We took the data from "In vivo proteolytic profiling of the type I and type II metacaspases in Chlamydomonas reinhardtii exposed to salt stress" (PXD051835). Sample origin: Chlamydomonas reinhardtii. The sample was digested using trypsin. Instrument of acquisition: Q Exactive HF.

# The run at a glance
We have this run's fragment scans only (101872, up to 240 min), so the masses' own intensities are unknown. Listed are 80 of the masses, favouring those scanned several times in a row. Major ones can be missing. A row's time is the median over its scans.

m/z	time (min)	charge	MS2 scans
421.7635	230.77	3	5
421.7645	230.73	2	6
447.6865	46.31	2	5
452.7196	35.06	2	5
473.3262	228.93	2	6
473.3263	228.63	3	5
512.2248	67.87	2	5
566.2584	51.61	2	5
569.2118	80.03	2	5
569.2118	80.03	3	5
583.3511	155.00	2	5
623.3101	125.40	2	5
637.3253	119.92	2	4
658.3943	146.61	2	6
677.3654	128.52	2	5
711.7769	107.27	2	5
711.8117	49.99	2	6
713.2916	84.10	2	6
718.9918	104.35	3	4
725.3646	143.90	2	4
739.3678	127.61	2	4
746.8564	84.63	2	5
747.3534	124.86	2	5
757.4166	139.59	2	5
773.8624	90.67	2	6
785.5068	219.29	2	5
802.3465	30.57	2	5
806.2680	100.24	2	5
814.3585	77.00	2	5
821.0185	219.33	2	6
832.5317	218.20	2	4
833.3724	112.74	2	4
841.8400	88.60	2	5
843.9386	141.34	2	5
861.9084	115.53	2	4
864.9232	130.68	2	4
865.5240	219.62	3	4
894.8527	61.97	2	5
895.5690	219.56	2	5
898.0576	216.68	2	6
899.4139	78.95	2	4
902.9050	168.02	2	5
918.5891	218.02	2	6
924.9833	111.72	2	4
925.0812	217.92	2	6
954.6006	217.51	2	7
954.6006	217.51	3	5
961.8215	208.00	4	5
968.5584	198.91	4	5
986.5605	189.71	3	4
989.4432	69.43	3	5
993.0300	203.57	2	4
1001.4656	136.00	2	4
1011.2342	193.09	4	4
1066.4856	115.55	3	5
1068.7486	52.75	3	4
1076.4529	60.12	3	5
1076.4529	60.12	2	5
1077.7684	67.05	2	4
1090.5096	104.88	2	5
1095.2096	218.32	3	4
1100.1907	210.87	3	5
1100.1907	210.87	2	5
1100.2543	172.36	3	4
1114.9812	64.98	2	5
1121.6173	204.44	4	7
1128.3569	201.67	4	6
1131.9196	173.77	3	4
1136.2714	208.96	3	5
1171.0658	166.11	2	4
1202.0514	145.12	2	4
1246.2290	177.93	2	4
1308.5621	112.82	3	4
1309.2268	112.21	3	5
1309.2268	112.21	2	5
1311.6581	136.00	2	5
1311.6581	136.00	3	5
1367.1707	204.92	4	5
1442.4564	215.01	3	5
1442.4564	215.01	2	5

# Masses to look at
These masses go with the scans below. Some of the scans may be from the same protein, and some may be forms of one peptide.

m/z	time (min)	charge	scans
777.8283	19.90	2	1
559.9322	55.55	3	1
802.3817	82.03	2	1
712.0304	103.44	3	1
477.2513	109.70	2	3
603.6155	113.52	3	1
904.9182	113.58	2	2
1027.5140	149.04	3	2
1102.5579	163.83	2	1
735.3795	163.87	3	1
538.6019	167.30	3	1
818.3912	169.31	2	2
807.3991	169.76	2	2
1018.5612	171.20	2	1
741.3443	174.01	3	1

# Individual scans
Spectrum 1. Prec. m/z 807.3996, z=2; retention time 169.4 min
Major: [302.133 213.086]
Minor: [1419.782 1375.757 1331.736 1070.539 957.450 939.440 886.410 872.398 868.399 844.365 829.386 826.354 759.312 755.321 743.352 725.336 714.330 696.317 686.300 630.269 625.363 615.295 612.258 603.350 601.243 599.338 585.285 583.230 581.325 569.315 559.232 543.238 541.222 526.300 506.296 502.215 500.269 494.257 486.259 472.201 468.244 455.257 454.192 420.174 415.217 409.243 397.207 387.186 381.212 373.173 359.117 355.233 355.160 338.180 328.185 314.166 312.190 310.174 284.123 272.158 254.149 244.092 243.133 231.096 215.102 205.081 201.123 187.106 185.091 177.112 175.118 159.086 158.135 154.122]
Proposed sequence: DVISAIDDGAIEIPDA (very high)
Peaks accounted for: 185.091 = internal PD-CO, 187.106 = a2, 201.123 = internal IS, 205.081 = y2, 213.086 = internal PD, 215.102 = b2, 243.133 = internal IE, 244.092 = internal DGA, 254.149 = internal ISA-H2O, 272.158 = internal ISA, 284.123 = y3-H2O, 302.133 = y3, 310.174 = b3-H2O, 328.185 = b3, 359.117 = internal DDGA, 387.186 = internal SAID, 397.207 = b4-H2O, 415.217 = b4, 468.244 = b5-H2O, 486.259 = b5, 581.325 = b6-H2O, 599.338 = b6, 829.386 = b8, 868.399 = b9-H2O, 886.410 = b9, 939.440 = b10-H2O, 957.450 = b10, 1070.539 = b11

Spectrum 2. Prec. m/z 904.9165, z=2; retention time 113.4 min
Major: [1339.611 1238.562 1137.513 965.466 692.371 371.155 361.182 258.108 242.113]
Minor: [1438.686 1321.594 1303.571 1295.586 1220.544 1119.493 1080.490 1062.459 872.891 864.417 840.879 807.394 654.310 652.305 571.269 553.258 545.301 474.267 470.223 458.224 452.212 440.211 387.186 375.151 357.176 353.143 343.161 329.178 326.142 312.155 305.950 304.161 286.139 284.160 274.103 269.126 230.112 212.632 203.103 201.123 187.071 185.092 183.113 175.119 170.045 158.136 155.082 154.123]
Proposed sequence: [Acetyl]-AAGEVTTGDTGDFAIGER (very high)
Peaks accounted for: 175.119 = y1, 183.113 = internal VT-H2O, 185.092 = b2, 187.071 = internal GE, 201.123 = internal VT, 203.103 = internal TT, 242.113 = b3, 258.108 = internal AGE, 274.103 = internal TGD, 286.139 = internal GEV, 304.161 = y2, 343.161 = a4, 353.143 = b4-H2O, 357.176 = internal AGEV, 361.182 = y3, 371.155 = b4, 375.151 = internal TTGD, 387.186 = internal GEVT, 452.212 = b5-H2O, 470.223 = b5, 474.267 = y4, 545.301 = y5, 553.258 = b6-H2O, 571.269 = b6, 654.310 = b7-H2O, 692.371 = y6, 807.394 = y7, 864.417 = y8, 965.466 = y9, 1080.490 = y10, 1119.493 = y11-H2O, 1137.513 = y11, 1220.544 = y12-H2O, 1238.562 = y12, 1321.594 = y13-H2O, 1339.611 = y13, 1438.686 = y14

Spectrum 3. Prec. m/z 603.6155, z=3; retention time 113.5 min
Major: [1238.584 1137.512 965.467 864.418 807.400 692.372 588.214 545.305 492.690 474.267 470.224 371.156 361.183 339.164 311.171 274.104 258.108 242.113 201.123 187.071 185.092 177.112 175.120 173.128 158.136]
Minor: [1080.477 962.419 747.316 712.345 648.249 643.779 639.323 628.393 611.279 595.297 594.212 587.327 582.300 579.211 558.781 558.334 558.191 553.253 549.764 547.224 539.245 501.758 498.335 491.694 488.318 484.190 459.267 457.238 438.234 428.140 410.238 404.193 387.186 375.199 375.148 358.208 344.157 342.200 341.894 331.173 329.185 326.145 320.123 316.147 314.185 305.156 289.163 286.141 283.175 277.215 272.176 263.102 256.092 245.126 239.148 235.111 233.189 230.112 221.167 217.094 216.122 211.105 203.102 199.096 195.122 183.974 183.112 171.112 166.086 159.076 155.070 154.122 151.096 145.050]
The same neutral mass as scan 2, in a different charge state and at about the same time. Shared peaks include scan 2's y3, y4, y5, y6, y7, y8, y9 and y11.
Proposed sequence: [Acetyl]-AAGEVTTGDTGDFAIGER (very high)
Peaks accounted for: 159.076 = internal TG, 171.112 = internal IG, 173.128 = internal VT-CO, 175.120 = y1, 183.112 = internal VT-H2O, 185.092 = b2, 187.071 = internal GE, 201.123 = internal VT, 203.102 = internal TT, 242.113 = b3, 256.092 = internal TGD-H2O, 258.108 = internal AGE, 263.102 = internal DF, 274.104 = internal TGD, 286.141 = internal GEV, 320.123 = internal GDF, 344.157 = y3-NH3, 361.183 = y3, 371.156 = b4, 375.148 = internal TTGD, 387.186 = internal GEVT, 457.238 = y4-NH3, 470.224 = b5, 474.267 = y4, 545.305 = y5, 692.372 = y6, 807.400 = y7, 864.418 = y8, 965.467 = y9, 1137.512 = y11

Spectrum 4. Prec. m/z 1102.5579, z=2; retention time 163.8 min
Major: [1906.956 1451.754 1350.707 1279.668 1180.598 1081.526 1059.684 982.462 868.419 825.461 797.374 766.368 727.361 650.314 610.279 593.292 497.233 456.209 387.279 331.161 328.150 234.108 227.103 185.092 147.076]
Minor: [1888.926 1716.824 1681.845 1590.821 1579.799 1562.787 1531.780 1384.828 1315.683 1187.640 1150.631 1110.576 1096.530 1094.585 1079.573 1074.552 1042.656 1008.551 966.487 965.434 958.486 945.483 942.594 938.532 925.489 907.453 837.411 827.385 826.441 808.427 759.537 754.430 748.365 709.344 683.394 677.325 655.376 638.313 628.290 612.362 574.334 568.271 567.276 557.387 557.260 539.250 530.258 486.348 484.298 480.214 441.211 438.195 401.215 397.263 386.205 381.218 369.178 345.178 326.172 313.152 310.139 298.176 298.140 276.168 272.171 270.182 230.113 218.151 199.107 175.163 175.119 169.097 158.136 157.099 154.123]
Proposed sequence: [Acetyl]-AAIPETQTAVVVNAFGPDYAK (high)
Peaks accounted for: 157.099 = a2, 185.092 = b2, 218.151 = y2, 270.182 = a3, 298.176 = b3, 310.139 = internal PET-H2O, 313.152 = internal TQT-H2O, 328.150 = internal PET, 331.161 = internal TQT, 381.218 = y3, 456.209 = internal PETQ, 557.260 = internal PETQT, 593.292 = y5, 628.290 = internal PETQTA, 650.314 = y6, 868.419 = y8, 907.453 = b9-H2O, 965.434 = y9-NH3, 982.462 = y9, 1081.526 = y10, 1180.598 = y11, 1279.668 = y12, 1350.707 = y13, 1451.754 = y14, 1562.787 = y15-NH3, 1579.799 = y15, 1906.956 = y18

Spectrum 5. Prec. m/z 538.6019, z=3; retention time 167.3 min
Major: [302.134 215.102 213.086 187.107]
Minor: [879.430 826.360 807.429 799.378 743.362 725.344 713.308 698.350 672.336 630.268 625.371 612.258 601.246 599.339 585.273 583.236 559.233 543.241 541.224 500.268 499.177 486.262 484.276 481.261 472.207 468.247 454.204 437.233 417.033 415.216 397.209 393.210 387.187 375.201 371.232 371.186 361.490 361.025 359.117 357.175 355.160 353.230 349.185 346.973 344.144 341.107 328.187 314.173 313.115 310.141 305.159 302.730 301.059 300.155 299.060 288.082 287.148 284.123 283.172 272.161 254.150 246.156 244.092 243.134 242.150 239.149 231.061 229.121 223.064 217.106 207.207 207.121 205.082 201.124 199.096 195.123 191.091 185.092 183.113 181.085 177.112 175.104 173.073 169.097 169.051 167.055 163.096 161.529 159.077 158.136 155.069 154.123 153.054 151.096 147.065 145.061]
Same neutral mass as scan 1, at another charge, but 2 min earlier. The peaks in common include scan 1's b2, b3, b4, b6, y2 and y3.
Proposed sequence: DVISAIDDGAIEIPDA (high)
Peaks accounted for: 187.107 = a2, 205.082 = y2, 215.102 = b2, 242.150 = internal GAI, 244.092 = internal DGA, 254.150 = internal ISA-H2O, 272.161 = internal ISA, 284.123 = y3-H2O, 288.082 = internal DDG, 300.155 = internal AID, 302.134 = y3, 314.173 = internal AIE, 328.187 = b3, 344.144 = internal IDD, 357.175 = internal DGAI, 359.117 = internal DDGA, 387.187 = internal SAID, 397.209 = b4-H2O, 415.216 = b4, 468.247 = b5-H2O, 599.339 = b6

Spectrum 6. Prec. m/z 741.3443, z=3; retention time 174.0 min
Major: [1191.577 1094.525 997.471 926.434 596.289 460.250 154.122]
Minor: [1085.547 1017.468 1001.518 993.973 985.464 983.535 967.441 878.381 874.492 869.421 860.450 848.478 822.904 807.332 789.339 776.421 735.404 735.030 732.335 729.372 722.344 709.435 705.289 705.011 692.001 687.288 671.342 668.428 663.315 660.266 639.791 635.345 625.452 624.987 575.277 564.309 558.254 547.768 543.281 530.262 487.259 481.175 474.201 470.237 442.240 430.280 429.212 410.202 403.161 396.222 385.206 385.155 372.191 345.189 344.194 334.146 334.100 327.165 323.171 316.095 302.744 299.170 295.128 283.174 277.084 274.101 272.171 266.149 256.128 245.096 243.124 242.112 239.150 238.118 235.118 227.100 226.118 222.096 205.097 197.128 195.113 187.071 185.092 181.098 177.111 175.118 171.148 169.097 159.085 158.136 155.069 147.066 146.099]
Proposed sequence: [Gln->pyro-Glu]-QLFGEM[Oxidation]PSAAPPAGFFDGVER (very high)
Peaks accounted for: 169.097 = internal AP, 175.118 = y1, 185.092 = internal PS, 187.071 = internal GE, 195.113 = internal PP, 197.128 = a2, 205.097 = internal FG, 226.118 = internal PAG, 238.118 = internal PSA-H2O, 245.096 = internal M[Oxidation]P, 256.128 = internal PSA, 266.149 = internal APP, 277.084 = internal EM[Oxidation], 323.171 = internal PPAG, 327.165 = internal PSAA, 344.194 = a3, 372.191 = b3, 403.161 = internal M[Oxidation]PSA, 429.212 = b4, 442.240 = y4-H2O, 460.250 = y4, 470.237 = internal PPAGF, 481.175 = internal FGEM[Oxidation], 530.262 = a5, 547.768 = y10(2+), 558.254 = b5, 575.277 = y5, 596.289 = y11(2+), 705.289 = b6, 722.344 = y6, 869.421 = y7, 926.434 = y8, 997.471 = y9, 1094.525 = y10, 1191.577 = y11

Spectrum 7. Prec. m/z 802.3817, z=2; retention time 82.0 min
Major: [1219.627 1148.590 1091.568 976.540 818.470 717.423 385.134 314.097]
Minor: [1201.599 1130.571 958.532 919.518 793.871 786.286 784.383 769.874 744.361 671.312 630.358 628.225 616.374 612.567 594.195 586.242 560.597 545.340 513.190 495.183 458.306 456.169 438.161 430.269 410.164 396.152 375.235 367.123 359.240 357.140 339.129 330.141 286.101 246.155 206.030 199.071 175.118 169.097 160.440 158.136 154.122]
Proposed sequence: TN[Ammonia-loss]DAAGDGTTTASVLAR (moderate)
Peaks accounted for: 175.118 = y1, 199.071 = b2, 246.155 = y2, 286.101 = a3, 314.097 = b3, 357.140 = a4, 359.240 = y3, 367.123 = b4-H2O, 385.134 = b4, 438.161 = b5-H2O, 456.169 = b5, 458.306 = y4, 495.183 = b6-H2O, 513.190 = b6, 545.340 = y5, 616.374 = y6, 628.225 = b7, 717.423 = y7, 786.286 = b9, 793.871 = parent-NH3(2+), 818.470 = y8, 919.518 = y9, 958.532 = y10-H2O, 976.540 = y10, 1091.568 = y11, 1130.571 = y12-H2O, 1148.590 = y12, 1219.627 = y13

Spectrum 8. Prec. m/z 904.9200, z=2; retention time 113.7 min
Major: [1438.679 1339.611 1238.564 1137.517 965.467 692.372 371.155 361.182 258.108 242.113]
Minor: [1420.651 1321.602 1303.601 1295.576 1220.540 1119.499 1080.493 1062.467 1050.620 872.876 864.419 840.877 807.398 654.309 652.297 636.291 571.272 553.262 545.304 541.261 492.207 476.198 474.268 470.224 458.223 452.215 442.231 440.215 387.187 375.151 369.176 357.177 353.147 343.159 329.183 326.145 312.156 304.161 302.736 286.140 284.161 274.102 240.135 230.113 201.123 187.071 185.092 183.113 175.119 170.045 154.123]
The same neutral mass as scan 3, in a different charge state and at about the same time. Recurring here: scan 3's y3, y4, y5, y6, y7, y8, y9 and y11.
Proposed sequence: [Acetyl]-AAGEVTTGDTGDFAIGER (very high)
Peaks accounted for: 175.119 = y1, 183.113 = internal VT-H2O, 185.092 = b2, 187.071 = internal GE, 201.123 = internal VT, 242.113 = b3, 258.108 = internal AGE, 274.102 = internal TGD, 286.140 = internal GEV, 304.161 = y2, 343.159 = a4, 353.147 = b4-H2O, 357.177 = internal AGEV, 361.182 = y3, 371.155 = b4, 375.151 = internal TTGD, 387.187 = internal GEVT, 442.231 = a5, 452.215 = b5-H2O, 470.224 = b5, 474.268 = y4, 545.304 = y5, 553.262 = b6-H2O, 571.272 = b6, 654.309 = b7-H2O, 692.372 = y6, 807.398 = y7, 864.419 = y8, 965.467 = y9, 1080.493 = y10, 1119.499 = y11-H2O, 1137.517 = y11, 1238.564 = y12, 1321.602 = y13-H2O, 1339.611 = y13, 1438.679 = y14

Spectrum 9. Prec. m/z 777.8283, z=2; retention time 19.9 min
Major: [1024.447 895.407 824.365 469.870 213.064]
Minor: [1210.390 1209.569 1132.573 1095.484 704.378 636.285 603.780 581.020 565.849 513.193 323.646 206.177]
Proposed sequence: EESNAEASTSDASTR (high)
Peaks accounted for: 513.193 = b5-H2O, 636.285 = y6, 824.365 = y8, 895.407 = y9, 1024.447 = y10, 1095.484 = y11

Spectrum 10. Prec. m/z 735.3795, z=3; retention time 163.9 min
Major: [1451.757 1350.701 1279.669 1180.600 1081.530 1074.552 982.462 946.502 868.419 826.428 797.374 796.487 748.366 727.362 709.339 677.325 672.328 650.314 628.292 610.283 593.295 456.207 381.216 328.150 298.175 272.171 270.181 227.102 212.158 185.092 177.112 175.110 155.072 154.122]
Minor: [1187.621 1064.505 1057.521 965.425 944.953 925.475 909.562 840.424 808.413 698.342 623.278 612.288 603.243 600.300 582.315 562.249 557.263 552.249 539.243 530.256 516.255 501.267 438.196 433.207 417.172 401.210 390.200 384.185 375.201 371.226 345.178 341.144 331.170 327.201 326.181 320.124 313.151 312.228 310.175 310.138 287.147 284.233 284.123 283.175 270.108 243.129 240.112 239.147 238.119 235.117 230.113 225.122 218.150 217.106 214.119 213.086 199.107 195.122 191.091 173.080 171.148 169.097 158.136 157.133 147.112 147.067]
The same neutral mass as scan 4, in a different charge state and at about the same time. Recurring here: that scan's y6, y8, y9, y10, y11, y12, y13 and y14.
Proposed sequence: [Acetyl]-AAIPETQTAVVVNAFGPDYAK (very high)
Peaks accounted for: 147.112 = y1, 185.092 = b2, 218.150 = y2, 240.112 = y4-NH3(2+), 270.108 = internal GPD, 270.181 = a3, 298.175 = b3, 310.138 = internal PET-H2O, 328.150 = internal PET, 371.226 = internal TAVV, 381.216 = y3, 456.207 = internal PETQ, 593.295 = y5, 628.292 = internal PETQTA, 650.314 = y6, 797.374 = y7, 868.419 = y8, 965.425 = y9-NH3, 982.462 = y9, 1064.505 = y10-NH3, 1081.530 = y10, 1180.600 = y11, 1279.669 = y12, 1350.701 = y13, 1451.757 = y14

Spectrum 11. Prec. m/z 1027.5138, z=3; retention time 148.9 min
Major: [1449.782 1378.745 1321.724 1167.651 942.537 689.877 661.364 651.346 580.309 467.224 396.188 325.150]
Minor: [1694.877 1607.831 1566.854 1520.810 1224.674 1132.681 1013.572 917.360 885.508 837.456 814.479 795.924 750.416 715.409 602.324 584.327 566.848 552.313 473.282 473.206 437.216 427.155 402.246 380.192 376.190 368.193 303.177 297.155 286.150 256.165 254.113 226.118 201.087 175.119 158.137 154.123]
Proposed sequence: [Gln->pyro-Glu]-QAAAAAIAVSSGSGSSSSSAAGPGPGAGAVLEAVQR (very high)
Peaks accounted for: 175.119 = y1, 201.087 = internal EA, 226.118 = a3, 254.113 = b3, 256.165 = internal AAI, 286.150 = y2-NH3, 297.155 = a4, 303.177 = y2, 325.150 = b4, 368.193 = a5, 380.192 = internal PGPGA, 396.188 = b5, 402.246 = y3, 437.216 = internal PGPGAG, 467.224 = b6, 473.282 = y4, 552.313 = a7, 580.309 = b7, 584.327 = y12(2+), 602.324 = y5, 651.346 = b8, 661.364 = y14(2+), 689.877 = y15(2+), 715.409 = y6, 750.416 = b9, 795.924 = y18-NH3(2+), 814.479 = y7, 885.508 = y8, 942.537 = y9, 1013.572 = y10, 1167.651 = y12, 1224.674 = y13, 1321.724 = y14, 1378.745 = y15, 1449.782 = y16, 1520.810 = y17, 1694.877 = y19

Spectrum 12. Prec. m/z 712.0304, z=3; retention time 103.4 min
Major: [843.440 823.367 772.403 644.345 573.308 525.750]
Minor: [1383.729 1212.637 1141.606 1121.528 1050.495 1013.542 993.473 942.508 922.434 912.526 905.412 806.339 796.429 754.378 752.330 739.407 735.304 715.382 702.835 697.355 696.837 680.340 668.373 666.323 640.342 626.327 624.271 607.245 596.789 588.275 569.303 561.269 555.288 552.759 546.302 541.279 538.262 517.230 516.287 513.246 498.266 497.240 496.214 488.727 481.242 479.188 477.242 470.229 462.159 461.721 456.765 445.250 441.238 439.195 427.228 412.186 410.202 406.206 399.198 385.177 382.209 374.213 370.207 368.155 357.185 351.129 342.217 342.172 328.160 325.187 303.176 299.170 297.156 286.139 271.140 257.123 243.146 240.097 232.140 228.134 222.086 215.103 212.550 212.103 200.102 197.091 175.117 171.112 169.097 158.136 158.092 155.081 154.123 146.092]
Proposed sequence: [Gln->pyro-Glu]-QQQQQQAVAGAAVAGAAGAAAAGR (very high)
Peaks accounted for: 158.092 = y1-NH3, 171.112 = internal AV, 175.117 = y1, 200.102 = internal QA, 212.103 = a2, 222.086 = b2-H2O, 228.134 = internal VAG, 232.140 = y2, 240.097 = b2, 257.123 = internal QQ, 271.140 = internal AGAA, 299.170 = internal QAV, 303.176 = y3, 328.160 = internal QQA, 351.129 = b3-NH3, 357.185 = y4-NH3, 368.155 = b3, 370.207 = internal QAVA, 374.213 = y4, 427.228 = internal QQAV, 445.250 = y5, 479.188 = b4-NH3, 496.214 = b4, 516.287 = y6, 573.308 = y7, 607.245 = b5-NH3, 624.271 = b5, 644.345 = y8, 715.382 = y9, 735.304 = b6-NH3, 752.330 = b6, 772.403 = y10, 806.339 = b7-NH3, 823.367 = b7, 843.440 = y11, 905.412 = b8-NH3, 922.434 = b8, 942.508 = y12, 993.473 = b9, 1013.542 = y13, 1050.495 = b10, 1121.528 = b11, 1141.606 = y15, 1212.637 = y16

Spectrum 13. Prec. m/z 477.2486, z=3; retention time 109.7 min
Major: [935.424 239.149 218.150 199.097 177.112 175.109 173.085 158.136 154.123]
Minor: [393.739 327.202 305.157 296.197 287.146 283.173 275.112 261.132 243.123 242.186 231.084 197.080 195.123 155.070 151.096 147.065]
Proposed sequence: unknown

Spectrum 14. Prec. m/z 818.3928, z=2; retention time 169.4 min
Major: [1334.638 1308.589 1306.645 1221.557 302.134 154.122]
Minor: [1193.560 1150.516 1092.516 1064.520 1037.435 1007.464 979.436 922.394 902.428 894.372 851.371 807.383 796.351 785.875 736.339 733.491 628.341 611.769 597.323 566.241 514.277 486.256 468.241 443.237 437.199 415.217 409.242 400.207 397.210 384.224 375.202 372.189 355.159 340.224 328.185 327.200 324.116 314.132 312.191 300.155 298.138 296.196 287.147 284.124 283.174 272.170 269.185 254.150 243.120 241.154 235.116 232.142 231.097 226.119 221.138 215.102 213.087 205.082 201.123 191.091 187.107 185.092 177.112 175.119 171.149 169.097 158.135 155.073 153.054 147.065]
Relative to scan 1, the neutral mass is about 21.99 Da heavier. Recurring here: scan 1's b2, b3, b4, b5, y2 and y3. Shifted by that mass: scan 1's b8 to 851.371, b10 to 979.436, b11 to 1092.516.
Proposed sequence: DVISAIDDGAIEIPDA, carrying a sodium ion in place of a proton (+21.982 Da) at an undetermined site (high)
Peaks accounted for: 185.092 = internal PD-CO, 187.107 = a2, 201.123 = internal IS, 205.082 = y2, 213.087 = internal PD, 215.102 = b2, 284.124 = y3-H2O, 302.134 = y3, 328.185 = b3, 397.210 = b4-H2O, 415.217 = b4, 468.241 = b5-H2O, 486.256 = b5, 736.339 = b7, 851.371 = b8, 979.436 = b10, 1037.435 = y10, 1064.520 = a11, 1092.516 = b11, 1150.516 = y11, 1193.560 = a12, 1221.557 = b12, 1306.645 = a13, 1308.589 = y13, 1334.638 = b13

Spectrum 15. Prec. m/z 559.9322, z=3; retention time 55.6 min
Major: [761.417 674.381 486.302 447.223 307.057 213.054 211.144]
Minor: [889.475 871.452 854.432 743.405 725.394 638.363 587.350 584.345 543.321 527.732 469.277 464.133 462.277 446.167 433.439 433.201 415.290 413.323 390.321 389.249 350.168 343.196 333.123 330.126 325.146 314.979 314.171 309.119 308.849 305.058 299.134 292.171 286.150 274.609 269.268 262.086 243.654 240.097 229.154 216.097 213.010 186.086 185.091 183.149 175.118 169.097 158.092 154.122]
Proposed sequence: [Acetyl]-AANM[Oxidation]TNQQSSTPLTR (very high)
Peaks accounted for: 158.092 = y1-NH3, 175.118 = y1, 183.149 = internal PL-CO, 185.091 = b2, 186.086 = internal AN, 211.144 = internal PL, 216.097 = internal TN, 243.654 = y4(2+), 262.086 = internal NM[Oxidation], 299.134 = b3, 333.123 = internal ANM[Oxidation], 389.249 = y3, 446.167 = b4, 469.277 = y4-NH3, 486.302 = y4, 587.350 = y5, 674.381 = y6, 743.405 = y7-H2O, 761.417 = y7, 871.452 = y8-H2O, 889.475 = y8

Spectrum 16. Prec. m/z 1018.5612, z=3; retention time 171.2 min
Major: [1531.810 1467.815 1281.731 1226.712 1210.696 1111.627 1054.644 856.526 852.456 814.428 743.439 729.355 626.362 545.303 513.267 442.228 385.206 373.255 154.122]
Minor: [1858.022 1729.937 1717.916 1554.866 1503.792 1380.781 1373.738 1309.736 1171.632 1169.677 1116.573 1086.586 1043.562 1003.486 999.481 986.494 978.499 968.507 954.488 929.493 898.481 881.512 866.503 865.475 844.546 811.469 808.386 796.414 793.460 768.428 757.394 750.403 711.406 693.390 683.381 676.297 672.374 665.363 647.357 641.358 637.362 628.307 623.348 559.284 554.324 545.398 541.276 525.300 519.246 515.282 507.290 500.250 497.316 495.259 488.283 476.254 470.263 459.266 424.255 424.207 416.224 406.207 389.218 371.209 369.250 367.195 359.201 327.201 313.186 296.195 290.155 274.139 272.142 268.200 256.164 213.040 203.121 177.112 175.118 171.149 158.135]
Proposed sequence: not identified

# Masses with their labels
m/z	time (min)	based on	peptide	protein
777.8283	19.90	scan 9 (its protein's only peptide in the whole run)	EESNAEASTSDASTR	ECT (rests on one peptide)
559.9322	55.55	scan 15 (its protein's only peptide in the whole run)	[Acetyl]-AANM[Oxidation]TNQQSSTPLTR	Protein kinase domain-containing protein (A0A2K3DIE2) (rests on one peptide)
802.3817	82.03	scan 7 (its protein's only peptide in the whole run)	TN[Ammonia-loss]DAAGDGTTTASVLAR (uncertain)	RuBisCO large subunit-binding protein subunit alpha, chloroplastic (Q42694), if the peptide is right (rests on one peptide)
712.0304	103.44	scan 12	[Gln->pyro-Glu]-QQQQQQAVAGAAVAGAAGAAAAGR	Uncharacterized protein (A0A2K3E3X1)
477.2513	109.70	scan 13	unlabelled	-
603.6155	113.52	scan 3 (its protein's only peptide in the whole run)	[Acetyl]-AAGEVTTGDTGDFAIGER	Uncharacterized protein (A0A2K3CSH9) (rests on one peptide)
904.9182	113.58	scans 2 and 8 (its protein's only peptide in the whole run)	[Acetyl]-AAGEVTTGDTGDFAIGER	Uncharacterized protein (A0A2K3CSH9) (rests on one peptide)
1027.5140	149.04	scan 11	[Gln->pyro-Glu]-QAAAAAIAVSSGSGSSSSSAAGPGPGAGAVLEAVQR	Uncharacterized protein (A0A2K3E3X1)
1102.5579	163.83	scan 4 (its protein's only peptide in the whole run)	[Acetyl]-AAIPETQTAVVVNAFGPDYAK	Enoyl reductase (ER) domain-containing protein (A8J6Y3) (rests on one peptide)
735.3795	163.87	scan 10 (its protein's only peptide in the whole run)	[Acetyl]-AAIPETQTAVVVNAFGPDYAK	Enoyl reductase (ER) domain-containing protein (A8J6Y3) (rests on one peptide)
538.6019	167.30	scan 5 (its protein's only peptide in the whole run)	DVISAIDDGAIEIPDA	RPL12 (rests on one peptide)
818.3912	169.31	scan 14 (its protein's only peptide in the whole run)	DVISAIDDGAIEIPDA with a sodium ion in place of a proton (+21.982 Da); the site is not settled	RPL12 (rests on one peptide)
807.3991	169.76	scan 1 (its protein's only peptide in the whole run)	DVISAIDDGAIEIPDA	RPL12 (rests on one peptide)
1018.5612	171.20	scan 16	unlabelled	-
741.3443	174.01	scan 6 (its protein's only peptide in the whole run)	[Gln->pyro-Glu]-QLFGEM[Oxidation]PSAAPPAGFFDGVER	RSP5 (rests on one peptide)

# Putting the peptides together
- Scans 11 and 12: 2 peptides of Uncharacterized protein (CHLRE_02g144001v5, A0A2K3E3X1). These scans cover residues 843-878 and 1064-1087 of its 1303 residues.